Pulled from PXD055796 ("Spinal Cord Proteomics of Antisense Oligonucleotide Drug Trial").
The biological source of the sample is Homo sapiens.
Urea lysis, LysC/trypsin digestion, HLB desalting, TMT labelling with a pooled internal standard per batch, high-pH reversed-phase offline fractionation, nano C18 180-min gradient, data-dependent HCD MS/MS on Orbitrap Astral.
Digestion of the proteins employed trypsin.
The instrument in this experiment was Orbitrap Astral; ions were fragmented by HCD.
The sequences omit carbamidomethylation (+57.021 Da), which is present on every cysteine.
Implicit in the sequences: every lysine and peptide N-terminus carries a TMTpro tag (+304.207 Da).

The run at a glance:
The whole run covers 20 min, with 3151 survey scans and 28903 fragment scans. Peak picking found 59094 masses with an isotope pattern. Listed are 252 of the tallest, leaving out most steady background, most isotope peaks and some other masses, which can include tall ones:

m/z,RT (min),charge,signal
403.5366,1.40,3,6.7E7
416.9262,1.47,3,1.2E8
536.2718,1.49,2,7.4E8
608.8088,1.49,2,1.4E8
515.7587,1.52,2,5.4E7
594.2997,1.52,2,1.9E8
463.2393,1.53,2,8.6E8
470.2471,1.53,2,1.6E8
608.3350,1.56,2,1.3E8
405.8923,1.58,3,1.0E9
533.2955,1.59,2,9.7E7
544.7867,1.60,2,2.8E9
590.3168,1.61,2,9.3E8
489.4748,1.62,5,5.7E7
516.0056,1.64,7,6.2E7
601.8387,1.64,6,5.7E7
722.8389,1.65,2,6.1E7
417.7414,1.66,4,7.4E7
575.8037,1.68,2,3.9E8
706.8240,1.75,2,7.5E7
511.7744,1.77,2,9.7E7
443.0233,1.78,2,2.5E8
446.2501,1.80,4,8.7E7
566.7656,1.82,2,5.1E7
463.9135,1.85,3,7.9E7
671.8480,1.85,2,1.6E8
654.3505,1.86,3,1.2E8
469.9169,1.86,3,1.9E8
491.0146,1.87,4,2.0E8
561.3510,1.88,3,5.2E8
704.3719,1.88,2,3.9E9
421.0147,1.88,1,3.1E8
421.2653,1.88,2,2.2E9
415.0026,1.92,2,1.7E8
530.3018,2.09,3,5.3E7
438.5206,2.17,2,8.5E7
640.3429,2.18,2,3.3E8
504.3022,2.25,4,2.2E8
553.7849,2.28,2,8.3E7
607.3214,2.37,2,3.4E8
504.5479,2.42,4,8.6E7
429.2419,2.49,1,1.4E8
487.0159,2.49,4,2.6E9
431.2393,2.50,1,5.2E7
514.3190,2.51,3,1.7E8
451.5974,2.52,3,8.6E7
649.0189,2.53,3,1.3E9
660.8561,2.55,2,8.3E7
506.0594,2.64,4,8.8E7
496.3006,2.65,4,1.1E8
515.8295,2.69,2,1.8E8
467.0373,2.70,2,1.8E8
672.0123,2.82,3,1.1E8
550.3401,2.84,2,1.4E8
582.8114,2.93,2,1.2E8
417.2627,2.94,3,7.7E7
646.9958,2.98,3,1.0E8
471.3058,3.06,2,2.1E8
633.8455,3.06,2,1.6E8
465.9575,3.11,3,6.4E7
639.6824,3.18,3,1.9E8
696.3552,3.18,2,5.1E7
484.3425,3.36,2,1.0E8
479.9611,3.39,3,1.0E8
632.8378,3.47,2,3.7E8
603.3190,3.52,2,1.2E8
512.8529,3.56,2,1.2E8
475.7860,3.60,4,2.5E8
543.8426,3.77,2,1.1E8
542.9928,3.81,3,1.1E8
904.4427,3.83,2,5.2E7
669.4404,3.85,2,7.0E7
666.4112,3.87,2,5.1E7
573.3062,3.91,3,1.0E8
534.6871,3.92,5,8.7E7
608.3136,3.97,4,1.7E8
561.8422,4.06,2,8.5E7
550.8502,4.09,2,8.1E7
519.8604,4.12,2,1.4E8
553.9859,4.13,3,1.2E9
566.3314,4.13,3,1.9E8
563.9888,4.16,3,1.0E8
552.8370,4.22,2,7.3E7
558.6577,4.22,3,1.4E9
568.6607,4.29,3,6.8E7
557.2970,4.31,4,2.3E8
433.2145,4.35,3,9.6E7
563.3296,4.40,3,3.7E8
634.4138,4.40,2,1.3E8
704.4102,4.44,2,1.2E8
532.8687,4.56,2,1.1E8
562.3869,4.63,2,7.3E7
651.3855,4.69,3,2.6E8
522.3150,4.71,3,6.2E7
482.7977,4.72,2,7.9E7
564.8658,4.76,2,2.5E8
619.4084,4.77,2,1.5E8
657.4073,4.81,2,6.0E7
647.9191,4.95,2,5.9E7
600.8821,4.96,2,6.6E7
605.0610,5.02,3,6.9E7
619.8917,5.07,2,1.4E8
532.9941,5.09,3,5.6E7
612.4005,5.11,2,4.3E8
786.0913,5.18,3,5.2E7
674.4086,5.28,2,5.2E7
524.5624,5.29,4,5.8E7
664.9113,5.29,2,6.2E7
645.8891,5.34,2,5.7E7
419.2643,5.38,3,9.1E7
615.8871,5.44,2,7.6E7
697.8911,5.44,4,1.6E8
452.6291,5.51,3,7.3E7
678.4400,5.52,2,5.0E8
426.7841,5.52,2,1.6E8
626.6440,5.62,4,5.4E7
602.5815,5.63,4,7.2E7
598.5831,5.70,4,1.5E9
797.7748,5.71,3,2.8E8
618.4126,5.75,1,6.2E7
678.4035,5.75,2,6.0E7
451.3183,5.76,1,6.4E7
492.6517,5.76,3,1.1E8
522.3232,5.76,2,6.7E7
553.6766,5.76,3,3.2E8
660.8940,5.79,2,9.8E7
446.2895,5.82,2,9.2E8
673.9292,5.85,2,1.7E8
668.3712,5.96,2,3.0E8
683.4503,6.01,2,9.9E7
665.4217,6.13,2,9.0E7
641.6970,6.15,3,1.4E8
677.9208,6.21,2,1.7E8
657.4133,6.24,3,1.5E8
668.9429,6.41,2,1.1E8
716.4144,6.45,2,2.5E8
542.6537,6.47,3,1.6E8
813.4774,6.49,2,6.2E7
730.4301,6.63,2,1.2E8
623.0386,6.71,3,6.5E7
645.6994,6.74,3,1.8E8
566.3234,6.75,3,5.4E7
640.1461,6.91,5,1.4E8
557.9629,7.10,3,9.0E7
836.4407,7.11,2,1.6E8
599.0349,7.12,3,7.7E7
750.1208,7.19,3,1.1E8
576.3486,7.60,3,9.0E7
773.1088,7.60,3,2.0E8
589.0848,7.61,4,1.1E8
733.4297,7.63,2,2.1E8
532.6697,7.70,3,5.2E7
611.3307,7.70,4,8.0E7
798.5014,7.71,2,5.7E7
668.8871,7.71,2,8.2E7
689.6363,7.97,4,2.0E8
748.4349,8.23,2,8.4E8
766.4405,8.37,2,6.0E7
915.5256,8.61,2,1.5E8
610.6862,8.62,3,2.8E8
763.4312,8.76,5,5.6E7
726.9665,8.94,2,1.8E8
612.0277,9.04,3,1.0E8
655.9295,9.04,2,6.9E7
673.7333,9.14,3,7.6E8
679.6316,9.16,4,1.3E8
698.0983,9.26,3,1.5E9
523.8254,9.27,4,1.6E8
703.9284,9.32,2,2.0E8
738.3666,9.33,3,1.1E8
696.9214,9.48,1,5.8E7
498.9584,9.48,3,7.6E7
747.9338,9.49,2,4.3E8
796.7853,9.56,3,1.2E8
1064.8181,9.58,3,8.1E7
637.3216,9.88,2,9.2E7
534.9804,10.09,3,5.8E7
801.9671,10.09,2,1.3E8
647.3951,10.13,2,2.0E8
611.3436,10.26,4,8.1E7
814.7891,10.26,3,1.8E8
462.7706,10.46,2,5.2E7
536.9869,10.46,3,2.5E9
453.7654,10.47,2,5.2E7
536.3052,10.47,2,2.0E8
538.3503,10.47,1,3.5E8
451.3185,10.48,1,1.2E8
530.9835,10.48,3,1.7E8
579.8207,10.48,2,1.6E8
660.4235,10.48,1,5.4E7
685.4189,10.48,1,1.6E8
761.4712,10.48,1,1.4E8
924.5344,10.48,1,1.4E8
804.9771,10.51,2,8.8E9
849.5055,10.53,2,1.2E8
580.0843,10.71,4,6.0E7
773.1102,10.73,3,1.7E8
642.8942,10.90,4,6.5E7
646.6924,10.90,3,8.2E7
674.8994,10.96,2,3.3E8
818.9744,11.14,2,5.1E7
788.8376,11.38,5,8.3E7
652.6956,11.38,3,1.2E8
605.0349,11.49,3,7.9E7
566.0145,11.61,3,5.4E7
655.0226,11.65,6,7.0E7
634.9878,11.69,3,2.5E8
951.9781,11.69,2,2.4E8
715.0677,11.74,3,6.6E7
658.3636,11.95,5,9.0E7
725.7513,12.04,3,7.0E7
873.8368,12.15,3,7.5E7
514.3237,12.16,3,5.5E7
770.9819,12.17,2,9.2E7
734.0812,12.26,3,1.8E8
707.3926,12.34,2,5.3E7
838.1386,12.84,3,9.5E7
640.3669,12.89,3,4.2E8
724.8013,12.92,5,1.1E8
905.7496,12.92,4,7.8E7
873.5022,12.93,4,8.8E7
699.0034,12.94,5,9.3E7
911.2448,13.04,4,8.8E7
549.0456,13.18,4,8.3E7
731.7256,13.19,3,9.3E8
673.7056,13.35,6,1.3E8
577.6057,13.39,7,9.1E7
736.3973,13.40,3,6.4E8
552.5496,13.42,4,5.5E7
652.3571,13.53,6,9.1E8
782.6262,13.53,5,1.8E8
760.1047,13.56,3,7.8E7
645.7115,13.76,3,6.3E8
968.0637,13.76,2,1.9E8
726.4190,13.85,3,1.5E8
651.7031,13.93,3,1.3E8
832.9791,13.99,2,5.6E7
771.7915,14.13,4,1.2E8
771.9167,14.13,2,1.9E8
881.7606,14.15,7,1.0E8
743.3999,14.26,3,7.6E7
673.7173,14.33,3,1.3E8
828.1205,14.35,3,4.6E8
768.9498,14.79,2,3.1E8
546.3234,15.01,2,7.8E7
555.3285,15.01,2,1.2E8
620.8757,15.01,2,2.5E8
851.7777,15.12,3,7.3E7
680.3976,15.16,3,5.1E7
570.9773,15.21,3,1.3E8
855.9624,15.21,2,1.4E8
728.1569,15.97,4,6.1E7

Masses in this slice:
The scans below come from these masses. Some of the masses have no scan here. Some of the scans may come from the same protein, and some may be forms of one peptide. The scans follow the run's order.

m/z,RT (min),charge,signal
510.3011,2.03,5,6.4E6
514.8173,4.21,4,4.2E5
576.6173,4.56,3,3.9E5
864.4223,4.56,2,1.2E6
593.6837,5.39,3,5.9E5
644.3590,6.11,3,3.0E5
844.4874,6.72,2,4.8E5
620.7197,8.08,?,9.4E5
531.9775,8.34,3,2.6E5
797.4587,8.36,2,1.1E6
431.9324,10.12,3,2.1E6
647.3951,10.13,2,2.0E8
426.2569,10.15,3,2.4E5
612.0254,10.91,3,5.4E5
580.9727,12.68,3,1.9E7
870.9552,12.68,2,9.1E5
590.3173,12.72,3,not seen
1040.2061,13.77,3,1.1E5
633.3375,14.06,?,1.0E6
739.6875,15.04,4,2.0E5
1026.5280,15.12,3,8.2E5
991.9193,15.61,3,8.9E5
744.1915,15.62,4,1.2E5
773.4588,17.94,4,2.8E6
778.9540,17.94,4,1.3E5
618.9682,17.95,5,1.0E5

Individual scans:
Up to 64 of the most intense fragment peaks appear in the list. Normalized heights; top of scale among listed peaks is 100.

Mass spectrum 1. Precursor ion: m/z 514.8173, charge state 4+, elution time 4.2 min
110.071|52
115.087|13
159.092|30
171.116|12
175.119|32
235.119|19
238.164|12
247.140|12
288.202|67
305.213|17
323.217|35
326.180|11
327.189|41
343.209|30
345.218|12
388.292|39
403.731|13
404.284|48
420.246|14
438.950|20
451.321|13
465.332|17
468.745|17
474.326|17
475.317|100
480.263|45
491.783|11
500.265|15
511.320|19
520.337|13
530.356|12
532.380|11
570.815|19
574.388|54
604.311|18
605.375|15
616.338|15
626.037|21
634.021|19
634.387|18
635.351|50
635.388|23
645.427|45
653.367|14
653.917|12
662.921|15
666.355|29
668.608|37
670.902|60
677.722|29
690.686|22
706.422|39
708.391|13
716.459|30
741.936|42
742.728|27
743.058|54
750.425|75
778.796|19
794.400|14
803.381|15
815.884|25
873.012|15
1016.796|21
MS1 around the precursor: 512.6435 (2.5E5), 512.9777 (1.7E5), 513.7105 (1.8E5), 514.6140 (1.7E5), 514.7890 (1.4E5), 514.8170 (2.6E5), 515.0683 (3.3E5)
Assignments: 110.071 (immonium H), 175.119 (y1), 235.119 (PH internal), 288.202 (y2), 305.213 (whole tag), 327.189 (y5++), 404.284 (b1), 475.317 (b2), 520.337 (SK internal), 574.388 (b3), 635.351 (y5-H2O), 635.388 (y8++), 645.427 (b4), 653.367 (y5), 653.917 (b8++), 670.902 (y9++), 706.422 (y10++), 716.459 (b5), 741.936 (y11++), 750.425 (y6)
Peptide: VAVAAASKPHVEIR, 99%

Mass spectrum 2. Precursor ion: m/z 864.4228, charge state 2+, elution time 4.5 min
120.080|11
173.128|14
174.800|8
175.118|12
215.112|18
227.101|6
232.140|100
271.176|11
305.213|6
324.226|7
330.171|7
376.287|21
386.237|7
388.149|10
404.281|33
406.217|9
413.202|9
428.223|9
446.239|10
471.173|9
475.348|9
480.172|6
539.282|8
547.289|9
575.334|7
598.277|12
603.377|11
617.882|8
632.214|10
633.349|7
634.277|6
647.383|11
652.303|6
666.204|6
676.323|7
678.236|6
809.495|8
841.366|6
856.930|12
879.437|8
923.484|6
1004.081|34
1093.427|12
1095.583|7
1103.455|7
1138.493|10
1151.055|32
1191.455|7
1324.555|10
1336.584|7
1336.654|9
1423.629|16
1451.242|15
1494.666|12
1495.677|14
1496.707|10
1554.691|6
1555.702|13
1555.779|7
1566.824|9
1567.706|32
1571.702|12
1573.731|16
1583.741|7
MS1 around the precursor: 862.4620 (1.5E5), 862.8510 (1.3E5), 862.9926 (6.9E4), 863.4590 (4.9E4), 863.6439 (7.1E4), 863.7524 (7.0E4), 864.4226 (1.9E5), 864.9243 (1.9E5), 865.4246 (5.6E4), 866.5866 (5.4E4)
Assignments: 120.080 (immonium F), 175.118 (y1), 215.112 (y2-NH3), 232.140 (y2), 305.213 (whole tag), 376.287 (a1), 404.281 (b1), 428.223 (y4-H2O), 446.239 (y4), 547.289 (y5), 634.277 (y11++), 676.323 (y6), 923.484 (b6), 1138.493 (y10), 1324.555 (y12), 1496.707 (b11)
Peptide: VGEGFEEETVDGR, 99%

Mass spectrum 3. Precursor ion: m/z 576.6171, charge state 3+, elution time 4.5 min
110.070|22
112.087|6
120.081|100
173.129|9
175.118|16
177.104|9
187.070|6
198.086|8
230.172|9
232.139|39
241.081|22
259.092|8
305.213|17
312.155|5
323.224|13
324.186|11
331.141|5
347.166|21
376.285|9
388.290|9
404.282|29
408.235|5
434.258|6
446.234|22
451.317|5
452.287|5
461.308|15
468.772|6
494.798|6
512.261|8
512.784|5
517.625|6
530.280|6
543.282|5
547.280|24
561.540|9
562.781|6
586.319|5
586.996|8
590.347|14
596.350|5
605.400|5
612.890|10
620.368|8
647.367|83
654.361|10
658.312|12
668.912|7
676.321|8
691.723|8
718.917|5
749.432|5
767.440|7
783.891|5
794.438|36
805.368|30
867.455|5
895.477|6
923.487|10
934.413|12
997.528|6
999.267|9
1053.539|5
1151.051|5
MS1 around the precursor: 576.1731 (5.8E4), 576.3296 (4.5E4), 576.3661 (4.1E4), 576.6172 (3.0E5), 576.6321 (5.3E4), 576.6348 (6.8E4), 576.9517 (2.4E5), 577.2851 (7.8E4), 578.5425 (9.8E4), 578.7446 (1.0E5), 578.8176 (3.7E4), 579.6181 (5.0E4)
Same neutral mass as scan 2, in a different charge state and at about the same time. Recurring here: scan 2's b1, b6, y1, y2, y4, y5 and y6.
Assignments: 112.087 (immonium R-NH3), 120.081 (immonium F), 175.118 (y1), 187.070 (GE internal), 232.139 (y2), 241.081 (EE-H2O internal), 259.092 (EE internal), 305.213 (whole tag), 347.166 (y3), 376.285 (a1), 404.282 (b1), 446.234 (y4), 461.308 (b2), 547.280 (y5), 590.347 (b3), 647.367 (b4), 658.312 (y6-H2O), 676.321 (y6), 794.438 (b5), 805.368 (y7), 895.477 (a6), 923.487 (b6), 934.413 (y8)
Peptide: VGEGFEEETVDGR, 99%

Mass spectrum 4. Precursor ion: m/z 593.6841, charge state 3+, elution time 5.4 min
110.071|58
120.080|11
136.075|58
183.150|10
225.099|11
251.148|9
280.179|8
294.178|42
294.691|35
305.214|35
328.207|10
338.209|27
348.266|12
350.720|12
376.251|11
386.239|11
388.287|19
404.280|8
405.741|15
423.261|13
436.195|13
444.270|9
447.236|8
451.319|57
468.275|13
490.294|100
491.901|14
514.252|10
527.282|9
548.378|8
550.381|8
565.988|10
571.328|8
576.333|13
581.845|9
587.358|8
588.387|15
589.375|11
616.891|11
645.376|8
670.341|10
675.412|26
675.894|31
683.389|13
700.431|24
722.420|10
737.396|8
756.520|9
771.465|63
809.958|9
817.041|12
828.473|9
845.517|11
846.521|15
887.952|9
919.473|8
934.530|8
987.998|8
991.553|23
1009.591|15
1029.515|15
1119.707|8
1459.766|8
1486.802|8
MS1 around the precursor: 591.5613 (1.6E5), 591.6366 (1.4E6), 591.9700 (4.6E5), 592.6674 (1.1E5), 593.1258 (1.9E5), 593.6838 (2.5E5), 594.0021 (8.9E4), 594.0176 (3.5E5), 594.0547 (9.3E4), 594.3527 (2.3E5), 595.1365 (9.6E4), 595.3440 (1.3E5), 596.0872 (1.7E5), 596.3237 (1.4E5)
Assignments: 110.071 (immonium H), 136.075 (immonium Y), 225.099 (SH internal), 294.691 (y2++), 305.214 (whole tag), 338.209 (y3++), 376.251 (b1), 386.239 (y4-NH3++), 423.261 (y5++), 451.319 (y1), 490.294 (b2), 645.376 (y9++), 675.412 (y3), 700.431 (b4), 771.465 (b5), 845.517 (y5), 934.530 (b6), 991.553 (b7)
Peptide: ANPLAYGISHK, 99%

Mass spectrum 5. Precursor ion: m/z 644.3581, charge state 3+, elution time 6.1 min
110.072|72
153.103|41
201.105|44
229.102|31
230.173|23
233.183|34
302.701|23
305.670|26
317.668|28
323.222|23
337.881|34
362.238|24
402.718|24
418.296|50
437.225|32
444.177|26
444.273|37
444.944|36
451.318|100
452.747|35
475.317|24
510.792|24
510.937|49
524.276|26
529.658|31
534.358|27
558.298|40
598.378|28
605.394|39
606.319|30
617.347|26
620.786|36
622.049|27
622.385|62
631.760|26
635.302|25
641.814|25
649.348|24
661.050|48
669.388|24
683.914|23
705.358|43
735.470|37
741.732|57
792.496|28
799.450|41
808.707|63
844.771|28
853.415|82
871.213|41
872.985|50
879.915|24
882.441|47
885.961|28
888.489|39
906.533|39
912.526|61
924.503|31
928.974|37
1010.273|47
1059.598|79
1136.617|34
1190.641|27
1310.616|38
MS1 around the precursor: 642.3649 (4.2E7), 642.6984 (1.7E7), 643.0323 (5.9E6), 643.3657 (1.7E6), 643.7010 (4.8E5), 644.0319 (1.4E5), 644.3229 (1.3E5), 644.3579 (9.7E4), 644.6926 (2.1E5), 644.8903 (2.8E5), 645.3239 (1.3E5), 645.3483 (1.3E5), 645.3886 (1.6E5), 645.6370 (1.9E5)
Assignments: 362.238 (b1), 451.318 (y1), 475.317 (b2), 534.358 (y2-CH4SO), 605.394 (y3-CH4SO), 622.385 (b3), 669.388 (y3), 735.470 (b4), 792.496 (b5), 906.533 (b6)
Peptide: GIFLGNNNQAM(ox)K, 90%

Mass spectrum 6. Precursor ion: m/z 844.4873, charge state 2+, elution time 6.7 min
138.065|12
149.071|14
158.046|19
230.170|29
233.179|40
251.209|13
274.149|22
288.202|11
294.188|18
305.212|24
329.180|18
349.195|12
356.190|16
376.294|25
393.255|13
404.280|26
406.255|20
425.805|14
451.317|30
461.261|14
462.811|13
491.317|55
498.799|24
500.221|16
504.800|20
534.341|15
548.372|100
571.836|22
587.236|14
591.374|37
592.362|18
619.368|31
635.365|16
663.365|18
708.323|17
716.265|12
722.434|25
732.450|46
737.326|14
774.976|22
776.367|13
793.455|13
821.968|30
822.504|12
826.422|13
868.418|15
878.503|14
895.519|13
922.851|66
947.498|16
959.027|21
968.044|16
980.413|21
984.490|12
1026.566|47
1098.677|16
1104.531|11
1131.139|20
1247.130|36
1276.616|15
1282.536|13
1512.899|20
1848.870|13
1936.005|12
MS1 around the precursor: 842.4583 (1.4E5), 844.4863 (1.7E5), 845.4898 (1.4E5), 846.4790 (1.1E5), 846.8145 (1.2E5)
Assignments: 305.212 (whole tag), 329.180 (SQL internal), 376.294 (a1), 404.280 (b1), 451.317 (y1), 491.317 (b2), 548.372 (y2), 591.374 (a3), 619.368 (b3), 732.450 (b4), 793.455 (y4), 878.503 (b5-NH3), 895.519 (b5), 1026.566 (b6)
Peptide: VSQLYMNPK, 99%

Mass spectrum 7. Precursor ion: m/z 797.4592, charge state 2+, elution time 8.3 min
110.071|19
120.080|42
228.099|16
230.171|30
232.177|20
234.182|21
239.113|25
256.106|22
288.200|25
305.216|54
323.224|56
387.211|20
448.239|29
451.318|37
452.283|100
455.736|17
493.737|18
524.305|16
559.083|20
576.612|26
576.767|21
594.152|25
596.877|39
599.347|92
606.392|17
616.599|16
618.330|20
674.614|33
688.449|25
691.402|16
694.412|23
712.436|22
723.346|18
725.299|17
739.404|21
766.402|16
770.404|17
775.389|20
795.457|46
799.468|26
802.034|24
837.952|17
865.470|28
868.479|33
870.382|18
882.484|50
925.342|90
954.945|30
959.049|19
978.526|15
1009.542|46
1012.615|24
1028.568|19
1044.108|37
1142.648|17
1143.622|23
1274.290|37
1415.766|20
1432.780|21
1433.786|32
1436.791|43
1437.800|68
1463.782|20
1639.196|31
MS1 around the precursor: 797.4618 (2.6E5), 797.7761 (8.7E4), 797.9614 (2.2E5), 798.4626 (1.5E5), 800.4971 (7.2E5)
Assignments: 120.080 (immonium F), 305.216 (whole tag), 451.318 (y1), 452.283 (b1), 599.347 (b2), 694.412 (b3-H2O), 712.436 (b3), 795.457 (y4), 799.468 (b4), 865.470 (y5-NH3), 882.484 (y5), 978.526 (y6-NH3), 1142.648 (y7), 1143.622 (b7)
Peptide: FFLSQESK, 98%

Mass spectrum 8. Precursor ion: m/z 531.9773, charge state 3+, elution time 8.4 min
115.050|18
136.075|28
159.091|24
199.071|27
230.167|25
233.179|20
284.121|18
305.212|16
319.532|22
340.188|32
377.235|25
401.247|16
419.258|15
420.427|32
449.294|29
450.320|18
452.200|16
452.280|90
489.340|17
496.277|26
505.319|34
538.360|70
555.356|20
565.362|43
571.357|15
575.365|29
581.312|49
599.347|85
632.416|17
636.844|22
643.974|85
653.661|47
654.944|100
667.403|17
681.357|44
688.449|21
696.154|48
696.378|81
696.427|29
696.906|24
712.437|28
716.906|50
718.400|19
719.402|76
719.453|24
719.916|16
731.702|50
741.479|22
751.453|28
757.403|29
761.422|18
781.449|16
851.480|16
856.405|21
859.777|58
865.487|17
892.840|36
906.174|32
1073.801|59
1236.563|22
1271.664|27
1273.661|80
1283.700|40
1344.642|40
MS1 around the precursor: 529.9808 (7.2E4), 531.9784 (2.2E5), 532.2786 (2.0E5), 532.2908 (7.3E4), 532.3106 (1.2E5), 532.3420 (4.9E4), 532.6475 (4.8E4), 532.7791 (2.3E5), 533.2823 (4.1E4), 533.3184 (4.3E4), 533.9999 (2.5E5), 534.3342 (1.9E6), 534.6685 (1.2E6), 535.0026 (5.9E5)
Same neutral mass as scan 7, at another charge and at about the same time. The peaks in common include that scan's b1, b2 and b3.
Assignments: 452.280 (b1), 538.360 (y2), 571.357 (a2), 599.347 (b2), 667.403 (y3), 712.437 (b3), 781.449 (b4-H2O)
Peptide: FFLSQESK, 90%

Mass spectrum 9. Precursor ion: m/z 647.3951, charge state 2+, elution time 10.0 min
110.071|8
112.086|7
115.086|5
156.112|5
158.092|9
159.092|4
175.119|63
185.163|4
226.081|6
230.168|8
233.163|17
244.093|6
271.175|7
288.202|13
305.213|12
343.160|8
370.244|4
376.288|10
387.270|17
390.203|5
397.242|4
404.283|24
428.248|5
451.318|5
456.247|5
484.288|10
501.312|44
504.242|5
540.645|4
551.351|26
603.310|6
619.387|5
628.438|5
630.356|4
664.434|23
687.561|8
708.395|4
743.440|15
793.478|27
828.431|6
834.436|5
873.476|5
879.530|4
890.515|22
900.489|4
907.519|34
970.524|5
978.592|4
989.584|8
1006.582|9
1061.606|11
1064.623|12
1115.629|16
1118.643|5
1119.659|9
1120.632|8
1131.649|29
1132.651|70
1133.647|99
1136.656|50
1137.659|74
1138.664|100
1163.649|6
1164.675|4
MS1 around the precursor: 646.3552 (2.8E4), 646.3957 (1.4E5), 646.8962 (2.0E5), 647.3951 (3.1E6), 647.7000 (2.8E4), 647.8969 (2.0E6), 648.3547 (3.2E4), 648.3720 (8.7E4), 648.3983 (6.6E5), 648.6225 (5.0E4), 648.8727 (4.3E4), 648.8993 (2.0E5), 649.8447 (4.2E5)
Assignments: 112.086 (immonium R-NH3), 158.092 (y1-NH3), 175.119 (y1), 271.175 (y2-NH3), 288.202 (y2), 305.213 (whole tag), 343.160 (ENV internal), 370.244 (y3-NH3), 376.288 (a1), 387.270 (y3), 390.203 (FLE internal), 404.283 (b1), 456.247 (LENV internal), 484.288 (y4-NH3), 501.312 (y4), 504.242 (FLEN internal), 551.351 (b2), 630.356 (y5), 664.434 (b3), 743.440 (y6), 793.478 (b4), 873.476 (y7-NH3), 879.530 (a5), 890.515 (y7), 907.519 (b5), 978.592 (a6), 1006.582 (b6), 1119.659 (b7)
Peptide: VFLENVIR, 99%

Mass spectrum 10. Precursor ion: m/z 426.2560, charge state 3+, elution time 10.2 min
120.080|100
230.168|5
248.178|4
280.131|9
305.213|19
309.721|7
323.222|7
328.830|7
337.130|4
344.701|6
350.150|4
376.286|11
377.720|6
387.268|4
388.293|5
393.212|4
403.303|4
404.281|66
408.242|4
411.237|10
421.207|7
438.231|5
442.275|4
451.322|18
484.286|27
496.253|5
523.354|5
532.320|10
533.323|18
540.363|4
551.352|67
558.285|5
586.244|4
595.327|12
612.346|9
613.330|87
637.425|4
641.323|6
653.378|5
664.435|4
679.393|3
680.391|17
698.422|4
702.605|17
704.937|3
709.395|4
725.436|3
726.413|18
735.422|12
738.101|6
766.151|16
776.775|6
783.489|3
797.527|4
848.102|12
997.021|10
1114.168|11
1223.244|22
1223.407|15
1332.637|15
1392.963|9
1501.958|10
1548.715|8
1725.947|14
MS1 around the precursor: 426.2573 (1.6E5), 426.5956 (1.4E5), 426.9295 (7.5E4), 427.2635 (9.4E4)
Compared with scan 9, the neutral mass is about 17.03 Da lighter. Shared peaks include that scan's b1, b2, b3 and y3. Shifted by that mass: that scan's y4 to 484.286, y5 to 613.330, y6 to 726.413.
Assignments: 120.080 (immonium F), 305.213 (whole tag), 376.286 (a1), 387.268 (y3), 404.281 (b1), 484.286 (y4), 523.354 (a2), 551.352 (b2), 613.330 (y5), 664.435 (b3), 726.413 (y6)
Peptide: VFLEN(-nh3)VIR, 55%; something unlisted, 45%

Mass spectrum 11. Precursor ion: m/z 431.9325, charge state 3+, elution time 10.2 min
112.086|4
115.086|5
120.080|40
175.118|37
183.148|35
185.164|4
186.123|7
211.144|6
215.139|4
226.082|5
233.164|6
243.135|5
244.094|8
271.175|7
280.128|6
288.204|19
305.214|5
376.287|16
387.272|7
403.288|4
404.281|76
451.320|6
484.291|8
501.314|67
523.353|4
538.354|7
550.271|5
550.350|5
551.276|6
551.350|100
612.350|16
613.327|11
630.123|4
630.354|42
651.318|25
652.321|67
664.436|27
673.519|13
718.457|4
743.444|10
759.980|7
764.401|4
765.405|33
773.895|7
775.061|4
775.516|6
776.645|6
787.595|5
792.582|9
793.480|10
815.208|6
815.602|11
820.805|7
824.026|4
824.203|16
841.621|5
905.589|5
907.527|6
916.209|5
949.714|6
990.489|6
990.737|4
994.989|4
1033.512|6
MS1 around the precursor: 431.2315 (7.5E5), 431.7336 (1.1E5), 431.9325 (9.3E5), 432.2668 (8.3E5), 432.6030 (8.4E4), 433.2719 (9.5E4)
The same neutral mass as scan 9, at another charge and at about the same time. Shared peaks include that scan's b4, b5, y1, y2, y3, y4, y5 and y6.
Assignments: 112.086 (immonium R-NH3), 120.080 (immonium F), 175.118 (y1), 215.139 (LE-CO internal), 226.082 (EN-H2O internal), 243.135 (LE internal), 244.094 (EN internal), 271.175 (y2-NH3), 288.204 (y2), 305.214 (whole tag), 376.287 (a1), 387.272 (y3), 404.281 (b1), 484.291 (y4-NH3), 501.314 (y4), 523.353 (a2), 551.350 (b2), 612.350 (y5-H2O), 613.327 (y5-NH3), 630.354 (y5), 664.436 (b3), 743.444 (y6), 793.480 (b4), 907.527 (b5)
Peptide: VFLENVIR, 99%

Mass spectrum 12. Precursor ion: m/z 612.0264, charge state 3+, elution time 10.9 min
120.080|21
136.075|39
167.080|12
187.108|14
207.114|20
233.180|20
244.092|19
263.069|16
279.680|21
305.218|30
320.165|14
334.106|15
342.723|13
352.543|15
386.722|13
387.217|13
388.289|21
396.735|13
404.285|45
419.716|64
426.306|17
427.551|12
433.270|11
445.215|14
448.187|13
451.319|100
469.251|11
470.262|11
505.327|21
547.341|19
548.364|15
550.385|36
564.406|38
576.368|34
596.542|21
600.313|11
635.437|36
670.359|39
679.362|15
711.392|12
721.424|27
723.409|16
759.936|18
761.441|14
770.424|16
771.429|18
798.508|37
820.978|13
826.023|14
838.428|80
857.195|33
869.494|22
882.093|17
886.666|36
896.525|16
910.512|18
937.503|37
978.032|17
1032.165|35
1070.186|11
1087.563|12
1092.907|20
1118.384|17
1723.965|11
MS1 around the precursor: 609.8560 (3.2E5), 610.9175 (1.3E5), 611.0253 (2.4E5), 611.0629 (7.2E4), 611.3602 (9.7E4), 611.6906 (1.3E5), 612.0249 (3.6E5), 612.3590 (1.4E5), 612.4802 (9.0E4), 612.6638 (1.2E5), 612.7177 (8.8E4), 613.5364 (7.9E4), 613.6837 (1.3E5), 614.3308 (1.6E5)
Assignments: 136.075 (immonium Y), 305.218 (whole tag), 334.106 (AM(ox)D internal), 404.285 (b1), 451.319 (y1), 505.327 (b2), 547.341 (y7-H2O++), 548.364 (a3), 564.406 (y2), 576.368 (b3), 635.437 (y3), 723.409 (b4), 798.508 (y4), 838.428 (b5), 937.503 (b6)
Peptide: VTAM(ox)DVVYALK, 99%

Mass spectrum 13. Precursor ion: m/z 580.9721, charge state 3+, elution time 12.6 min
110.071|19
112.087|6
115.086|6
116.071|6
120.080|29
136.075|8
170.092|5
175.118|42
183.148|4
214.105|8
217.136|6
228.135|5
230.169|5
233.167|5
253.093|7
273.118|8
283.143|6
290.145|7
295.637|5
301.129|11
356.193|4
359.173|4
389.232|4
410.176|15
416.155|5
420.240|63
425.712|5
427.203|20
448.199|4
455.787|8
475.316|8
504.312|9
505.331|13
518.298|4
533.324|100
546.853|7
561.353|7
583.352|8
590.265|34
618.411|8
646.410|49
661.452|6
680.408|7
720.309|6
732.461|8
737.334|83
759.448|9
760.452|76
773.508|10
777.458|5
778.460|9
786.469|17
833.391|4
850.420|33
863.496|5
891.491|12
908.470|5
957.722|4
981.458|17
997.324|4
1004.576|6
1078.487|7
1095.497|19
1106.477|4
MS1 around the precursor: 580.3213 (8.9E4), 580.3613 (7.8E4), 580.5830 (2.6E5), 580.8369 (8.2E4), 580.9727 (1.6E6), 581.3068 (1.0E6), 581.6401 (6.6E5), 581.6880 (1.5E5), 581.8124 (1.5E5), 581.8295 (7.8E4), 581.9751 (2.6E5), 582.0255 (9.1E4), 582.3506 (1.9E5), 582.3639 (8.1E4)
Assignments: 110.071 (immonium H), 112.087 (immonium R-NH3), 120.080 (immonium F), 136.075 (immonium Y), 175.118 (y1), 214.105 (y3++), 228.135 (IN internal), 253.093 (HD internal), 273.118 (y2-NH3), 290.145 (y2), 295.637 (y4++), 301.129 (YH internal), 359.173 (INM internal), 410.176 (y3-NH3), 416.155 (YHD internal), 420.240 (b1), 425.712 (y6++), 427.203 (y3), 448.199 (FYH internal), 505.331 (a2), 533.324 (b2), 590.265 (y4), 618.411 (a3), 646.410 (b3), 720.309 (y5-NH3), 737.334 (y5), 760.452 (b4), 833.391 (y6-NH3), 850.420 (y6), 863.496 (a5), 891.491 (b5), 981.458 (y7), 1004.576 (b6), 1095.497 (y8)
Peptide: DIINMLFYHDR, 99%

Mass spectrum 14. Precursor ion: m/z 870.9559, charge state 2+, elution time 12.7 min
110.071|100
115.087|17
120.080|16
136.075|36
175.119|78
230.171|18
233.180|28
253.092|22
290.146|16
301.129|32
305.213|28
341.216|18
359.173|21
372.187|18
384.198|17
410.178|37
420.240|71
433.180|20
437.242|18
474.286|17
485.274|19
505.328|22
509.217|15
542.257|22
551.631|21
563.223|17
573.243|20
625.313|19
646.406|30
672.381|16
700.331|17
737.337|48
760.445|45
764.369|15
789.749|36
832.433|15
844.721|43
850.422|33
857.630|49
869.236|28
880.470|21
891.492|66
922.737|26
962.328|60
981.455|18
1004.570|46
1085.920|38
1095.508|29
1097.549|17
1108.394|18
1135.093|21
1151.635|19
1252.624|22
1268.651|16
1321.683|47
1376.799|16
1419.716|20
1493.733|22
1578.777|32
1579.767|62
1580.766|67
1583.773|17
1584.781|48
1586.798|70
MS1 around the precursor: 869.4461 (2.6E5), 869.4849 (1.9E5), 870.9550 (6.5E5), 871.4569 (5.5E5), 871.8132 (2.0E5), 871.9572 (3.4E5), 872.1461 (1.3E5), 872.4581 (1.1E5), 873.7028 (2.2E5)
The same neutral mass as scan 13, in a different charge state and at about the same time. Recurring here: that scan's b5, b6, y1, y2, y5, y6, y7 and y8.
Assignments: 110.071 (immonium H), 120.080 (immonium F), 136.075 (immonium Y), 175.119 (y1), 290.146 (y2), 305.213 (whole tag), 341.216 (IIN internal), 359.173 (INM internal), 410.178 (y3-NH3), 420.240 (b1), 505.328 (a2), 563.223 (FYHD internal), 573.243 (y4-NH3), 646.406 (b3), 737.337 (y5), 760.445 (b4), 850.422 (y6), 891.492 (b5), 981.455 (y7), 1004.570 (b6), 1095.508 (y8), 1151.635 (b7), 1321.683 (y10)
Peptide: DIINMLFYHDR, 99%

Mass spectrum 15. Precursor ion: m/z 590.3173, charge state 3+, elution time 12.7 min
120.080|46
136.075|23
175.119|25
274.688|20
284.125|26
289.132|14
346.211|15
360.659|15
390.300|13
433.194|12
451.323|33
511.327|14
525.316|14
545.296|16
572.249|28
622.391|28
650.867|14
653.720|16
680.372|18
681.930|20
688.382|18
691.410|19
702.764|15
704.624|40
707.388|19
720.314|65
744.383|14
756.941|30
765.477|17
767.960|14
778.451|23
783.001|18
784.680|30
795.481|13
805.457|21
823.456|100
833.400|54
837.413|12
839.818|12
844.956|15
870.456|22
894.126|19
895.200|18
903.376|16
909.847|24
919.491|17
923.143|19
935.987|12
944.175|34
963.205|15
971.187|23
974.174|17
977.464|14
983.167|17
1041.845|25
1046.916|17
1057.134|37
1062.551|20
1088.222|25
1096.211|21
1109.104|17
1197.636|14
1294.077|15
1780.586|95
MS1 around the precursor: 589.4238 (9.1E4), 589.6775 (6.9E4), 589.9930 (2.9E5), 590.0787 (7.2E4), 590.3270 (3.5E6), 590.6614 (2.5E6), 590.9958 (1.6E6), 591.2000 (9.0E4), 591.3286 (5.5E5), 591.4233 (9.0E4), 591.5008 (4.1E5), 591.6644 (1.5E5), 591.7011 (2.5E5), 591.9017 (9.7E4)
Assignments: 120.080 (immonium F), 175.119 (y1), 284.125 (PGE internal), 289.132 (y2-NH3), 360.659 (y6++), 390.300 (a1), 572.249 (y5-NH3), 622.391 (b3), 691.410 (b4-H2O), 720.314 (y6), 805.457 (b5-H2O), 823.456 (b5), 833.400 (y7)
Peptide: LGFSNIIMPGEMR, 90%

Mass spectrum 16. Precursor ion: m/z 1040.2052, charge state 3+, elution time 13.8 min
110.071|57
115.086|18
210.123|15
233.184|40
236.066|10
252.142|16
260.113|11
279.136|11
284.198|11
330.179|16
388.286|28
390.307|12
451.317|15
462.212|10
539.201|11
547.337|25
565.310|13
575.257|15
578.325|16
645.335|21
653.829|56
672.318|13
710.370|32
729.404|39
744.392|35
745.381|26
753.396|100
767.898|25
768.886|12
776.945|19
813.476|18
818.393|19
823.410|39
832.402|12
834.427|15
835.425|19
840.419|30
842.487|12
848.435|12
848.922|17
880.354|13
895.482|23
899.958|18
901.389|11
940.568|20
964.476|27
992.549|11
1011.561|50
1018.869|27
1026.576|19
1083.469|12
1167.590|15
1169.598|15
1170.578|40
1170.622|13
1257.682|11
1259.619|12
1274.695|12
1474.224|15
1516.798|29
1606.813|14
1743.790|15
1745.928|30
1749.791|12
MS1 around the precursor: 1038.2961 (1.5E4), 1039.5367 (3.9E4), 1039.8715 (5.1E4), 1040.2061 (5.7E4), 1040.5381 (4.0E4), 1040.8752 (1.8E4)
Assignments: 110.071 (immonium H), 390.307 (a1), 451.317 (y1), 547.337 (b2), 578.325 (y7-H2O++), 729.404 (y3), 842.487 (y4), 848.435 (b11++), 895.482 (b5), 1026.576 (y6), 1257.682 (y8-NH3), 1274.695 (y8)
Peptide: IEAYNICHLNYFTFSPIYDK as its M+2 isotope, 75%; something unlisted, 25%

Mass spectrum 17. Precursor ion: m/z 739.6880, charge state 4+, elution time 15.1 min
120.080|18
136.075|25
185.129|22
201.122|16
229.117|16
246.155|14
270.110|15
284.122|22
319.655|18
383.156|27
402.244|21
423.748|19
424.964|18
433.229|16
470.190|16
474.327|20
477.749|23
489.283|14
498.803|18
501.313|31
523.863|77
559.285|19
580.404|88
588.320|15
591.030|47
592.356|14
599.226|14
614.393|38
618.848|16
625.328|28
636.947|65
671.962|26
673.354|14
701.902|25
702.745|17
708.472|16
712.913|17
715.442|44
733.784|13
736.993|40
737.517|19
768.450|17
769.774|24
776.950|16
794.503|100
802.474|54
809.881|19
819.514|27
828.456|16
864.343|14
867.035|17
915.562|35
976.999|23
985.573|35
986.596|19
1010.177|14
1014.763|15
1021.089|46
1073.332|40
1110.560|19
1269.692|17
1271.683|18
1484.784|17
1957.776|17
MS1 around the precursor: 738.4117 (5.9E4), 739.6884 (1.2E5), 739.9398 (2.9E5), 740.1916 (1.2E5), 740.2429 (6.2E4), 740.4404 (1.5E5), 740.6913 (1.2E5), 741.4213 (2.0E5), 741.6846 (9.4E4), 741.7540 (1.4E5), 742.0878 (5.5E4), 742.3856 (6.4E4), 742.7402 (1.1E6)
Assignments: 185.129 (IA internal), 201.122 (LS internal), 383.156 (VD(-h2o)GE internal), 402.244 (y3), 474.327 (b3++), 501.313 (y4), 523.863 (b4++), 580.404 (b5++), 614.393 (y5), 636.947 (b6++), 715.442 (y6), 736.993 (b8++), 737.517 (b1), 794.503 (b9++), 802.474 (y7), 915.562 (y8), 985.573 (b13++), 986.596 (y9), 1021.089 (b14++), 1269.692 (y12)
Peptide: KPLVIIAEDVD(-h2o)GEALSTLVLNR, 60%; KPLVIIAEDVDGE(-h2o)ALSTLVLNR, 30%; something unlisted, 10%

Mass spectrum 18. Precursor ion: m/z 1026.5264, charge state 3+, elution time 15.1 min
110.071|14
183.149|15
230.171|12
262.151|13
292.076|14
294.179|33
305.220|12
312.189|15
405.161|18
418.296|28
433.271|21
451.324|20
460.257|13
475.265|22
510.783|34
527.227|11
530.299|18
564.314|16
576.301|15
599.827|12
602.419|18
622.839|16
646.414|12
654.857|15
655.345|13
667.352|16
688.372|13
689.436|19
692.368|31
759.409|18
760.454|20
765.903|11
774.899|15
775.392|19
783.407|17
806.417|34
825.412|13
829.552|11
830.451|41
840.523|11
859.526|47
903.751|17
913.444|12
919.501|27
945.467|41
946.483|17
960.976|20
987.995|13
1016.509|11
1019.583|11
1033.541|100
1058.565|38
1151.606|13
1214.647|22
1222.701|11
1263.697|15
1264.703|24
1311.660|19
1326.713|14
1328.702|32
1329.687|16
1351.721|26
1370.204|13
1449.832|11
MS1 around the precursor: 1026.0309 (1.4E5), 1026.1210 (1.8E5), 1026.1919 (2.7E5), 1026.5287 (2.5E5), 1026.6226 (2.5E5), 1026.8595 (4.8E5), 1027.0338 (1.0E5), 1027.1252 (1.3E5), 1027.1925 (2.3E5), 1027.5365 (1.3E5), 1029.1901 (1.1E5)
Assignments: 262.151 (y2), 294.179 (PLT-H2O internal), 312.189 (PLT internal), 405.161 (MCL internal), 433.271 (b1), 475.265 (y5), 564.314 (b2), 688.372 (y7), 692.368 (b3), 759.409 (y8), 806.417 (b4), 830.451 (y9), 919.501 (b5), 945.467 (y10), 1016.509 (b6-NH3), 1033.541 (b6), 1058.565 (y11), 1214.647 (y13), 1311.660 (y14-NH3), 1326.713 (b9-H2O), 1328.702 (y14)
Peptide: QMQNINPLTMCLNGVIDAAVNGGVSR as its M+1 isotope, 98%

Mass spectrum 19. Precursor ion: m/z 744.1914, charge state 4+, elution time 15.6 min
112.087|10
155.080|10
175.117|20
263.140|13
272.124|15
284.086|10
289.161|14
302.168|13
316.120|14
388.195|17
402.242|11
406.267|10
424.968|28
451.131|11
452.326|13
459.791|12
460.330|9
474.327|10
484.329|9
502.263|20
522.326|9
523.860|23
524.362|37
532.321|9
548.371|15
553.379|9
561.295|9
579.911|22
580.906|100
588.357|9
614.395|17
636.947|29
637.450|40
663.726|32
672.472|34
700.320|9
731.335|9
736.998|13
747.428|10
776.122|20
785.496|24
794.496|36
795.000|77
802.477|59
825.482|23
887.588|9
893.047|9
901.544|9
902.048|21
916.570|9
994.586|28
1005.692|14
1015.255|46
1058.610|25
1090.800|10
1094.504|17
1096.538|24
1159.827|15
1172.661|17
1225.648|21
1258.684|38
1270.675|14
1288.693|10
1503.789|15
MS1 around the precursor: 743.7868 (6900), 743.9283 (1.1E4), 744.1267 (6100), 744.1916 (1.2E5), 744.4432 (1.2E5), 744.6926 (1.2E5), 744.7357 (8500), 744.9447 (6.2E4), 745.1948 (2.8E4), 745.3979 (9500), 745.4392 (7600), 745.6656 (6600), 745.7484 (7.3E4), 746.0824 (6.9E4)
Assignments: 112.087 (immonium R-NH3), 175.117 (y1), 272.124 (VDG internal), 289.161 (y2), 302.168 (LST internal), 402.242 (y3), 474.327 (b3++), 523.860 (b4++), 614.395 (y5), 636.947 (b6++), 637.450 (b6++ M+1), 672.472 (b7++), 736.998 (b8++), 785.496 (b9-H2O++), 794.496 (b9++), 802.477 (y7), 893.047 (b11-NH3++), 901.544 (b11++), 994.586 (b13++), 1159.827 (b5), 1172.661 (y11), 1270.675 (y12-NH3)
Peptide: KPLVIIAEDVDGEALSTLVLNR, 99%

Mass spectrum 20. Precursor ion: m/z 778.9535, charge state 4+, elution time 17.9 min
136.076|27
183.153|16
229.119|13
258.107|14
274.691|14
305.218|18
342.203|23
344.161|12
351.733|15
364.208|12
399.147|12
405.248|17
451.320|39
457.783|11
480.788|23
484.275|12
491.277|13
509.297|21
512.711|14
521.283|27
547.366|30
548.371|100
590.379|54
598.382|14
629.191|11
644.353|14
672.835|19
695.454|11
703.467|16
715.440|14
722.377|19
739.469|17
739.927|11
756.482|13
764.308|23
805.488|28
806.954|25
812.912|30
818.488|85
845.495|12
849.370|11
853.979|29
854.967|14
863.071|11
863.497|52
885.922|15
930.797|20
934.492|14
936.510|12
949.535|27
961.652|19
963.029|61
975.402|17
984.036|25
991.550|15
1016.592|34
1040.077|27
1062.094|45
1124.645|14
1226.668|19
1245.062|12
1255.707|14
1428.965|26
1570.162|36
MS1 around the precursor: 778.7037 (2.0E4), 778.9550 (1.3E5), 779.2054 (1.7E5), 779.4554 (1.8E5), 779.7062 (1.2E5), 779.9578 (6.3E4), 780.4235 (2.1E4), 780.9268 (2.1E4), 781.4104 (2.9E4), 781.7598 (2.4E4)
Assignments: 258.107 (DAA internal), 274.691 (y2++), 342.203 (LLD internal), 451.320 (y1), 548.371 (y2), 590.379 (b3), 703.467 (b4), 806.954 (y12++), 818.488 (b5), 863.497 (y13++)
Peptide: TALLDAAGVASLLTTAEVVVTEIPK with a sodium ion in place of a proton (+21.982 Da); the site is not settled, 40%; something unlisted, 60%

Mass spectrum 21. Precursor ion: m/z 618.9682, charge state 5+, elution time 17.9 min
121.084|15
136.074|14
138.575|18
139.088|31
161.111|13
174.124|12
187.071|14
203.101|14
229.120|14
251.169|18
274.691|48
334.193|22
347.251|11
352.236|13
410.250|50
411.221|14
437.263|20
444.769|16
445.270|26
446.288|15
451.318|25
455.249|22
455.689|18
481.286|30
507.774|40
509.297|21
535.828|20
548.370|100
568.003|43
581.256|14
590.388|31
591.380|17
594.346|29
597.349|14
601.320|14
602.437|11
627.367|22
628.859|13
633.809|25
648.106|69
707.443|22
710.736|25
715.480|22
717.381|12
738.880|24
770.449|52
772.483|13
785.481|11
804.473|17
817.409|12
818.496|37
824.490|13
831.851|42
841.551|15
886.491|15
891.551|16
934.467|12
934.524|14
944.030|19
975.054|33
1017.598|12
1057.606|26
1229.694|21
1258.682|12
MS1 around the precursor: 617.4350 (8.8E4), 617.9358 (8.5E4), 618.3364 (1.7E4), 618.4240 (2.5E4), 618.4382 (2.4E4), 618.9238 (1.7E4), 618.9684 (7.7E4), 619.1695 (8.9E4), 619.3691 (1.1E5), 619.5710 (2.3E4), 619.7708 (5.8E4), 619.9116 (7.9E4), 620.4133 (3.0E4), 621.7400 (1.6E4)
Assignments: 274.691 (y2++), 451.318 (y1), 548.370 (y2), 590.388 (b3), 772.483 (y4-H2O), 818.496 (b5), 891.551 (y5), 1017.598 (b8), 1057.606 (y18-NH3++)
Peptide: TALLDAAGVASLLTTAEVVVTEIPK, 90%

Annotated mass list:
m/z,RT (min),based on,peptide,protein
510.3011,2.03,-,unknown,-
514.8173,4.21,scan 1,VAVAAASKPHVEIR,CRABP1
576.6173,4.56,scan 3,VGEGFEEETVDGR,CRABP1
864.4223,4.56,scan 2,VGEGFEEETVDGR,CRABP1
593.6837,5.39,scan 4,ANPLAYGISHK,ASCC3
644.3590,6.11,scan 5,GIFLGNNNQAM(ox)K,DOCK4
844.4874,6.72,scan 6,VSQLYMNPK,PYGL
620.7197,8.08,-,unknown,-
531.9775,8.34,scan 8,FFLSQESK,DOCK4
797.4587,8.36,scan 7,FFLSQESK,DOCK4
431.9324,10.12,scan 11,VFLENVIR,H4C1
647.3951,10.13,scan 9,VFLENVIR,H4C1
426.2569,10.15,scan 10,VFLEN(-nh3)VIR (uncertain),"H4C1, if the peptide is right"
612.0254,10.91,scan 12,VTAM(ox)DVVYALK,H4C1
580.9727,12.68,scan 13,DIINMLFYHDR,PYGL
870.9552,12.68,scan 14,DIINMLFYHDR,PYGL
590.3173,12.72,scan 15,LGFSNIIMPGEMR,DOCK4
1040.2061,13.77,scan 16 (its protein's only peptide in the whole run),IEAYNICHLNYFTFSPIYDK as its M+2 isotope (uncertain),"MANBA, if the peptide is right (rests on one peptide)"
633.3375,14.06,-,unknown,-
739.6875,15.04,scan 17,KPLVIIAEDVD(-h2o)GEALSTLVLNR (site uncertain),HSPD1
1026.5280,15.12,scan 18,QMQNINPLTMCLNGVIDAAVNGGVSR as its M+1 isotope,DOCK4
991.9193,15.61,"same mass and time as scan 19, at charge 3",KPLVIIAEDVDGEALSTLVLNR,HSPD1
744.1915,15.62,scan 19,KPLVIIAEDVDGEALSTLVLNR,HSPD1
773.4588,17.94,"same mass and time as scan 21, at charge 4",TALLDAAGVASLLTTAEVVVTEIPK,HSPD1
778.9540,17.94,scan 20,TALLDAAGVASLLTTAEVVVTEIPK with a sodium ion in place of a proton (+21.982 Da); the site is not settled (only a guess),"HSPD1, if the peptide is right"
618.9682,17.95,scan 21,TALLDAAGVASLLTTAEVVVTEIPK,HSPD1

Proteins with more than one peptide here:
- Scans 1, 2 and 3: 2 peptides of Cellular retinoic acid-binding protein 1 (CRABP1, P29762). These scans cover residues 32-45 and 68-80 of its 137 residues.
- Scans 5, 7, 8, 15 and 18: 4 peptides of Dedicator of cytokinesis protein 4 (DOCK4, Q8N1I0). These scans cover residues 389-401, 550-561, 744-751 and 1494-1519 of its 1966 residues.
- Scans 6, 13 and 14: 2 peptides of Glycogen phosphorylase, liver form (PYGL, P06737). These scans cover residues 761-771 and 788-796 of its 847 residues.
- Scans 9, 11 and 12: 2 peptides of Histone H4 (H4C1, P62805). These scans cover residues 61-68 and 82-92 of its 103 residues. Scan 10 may belong here too.
- Scans 17, 19 and 21: 2 peptides of 60 kDa heat shock protein, mitochondrial (HSPD1, P10809). These scans cover residues 269-290 and 527-551 of its 573 residues. Scan 20 may belong here too.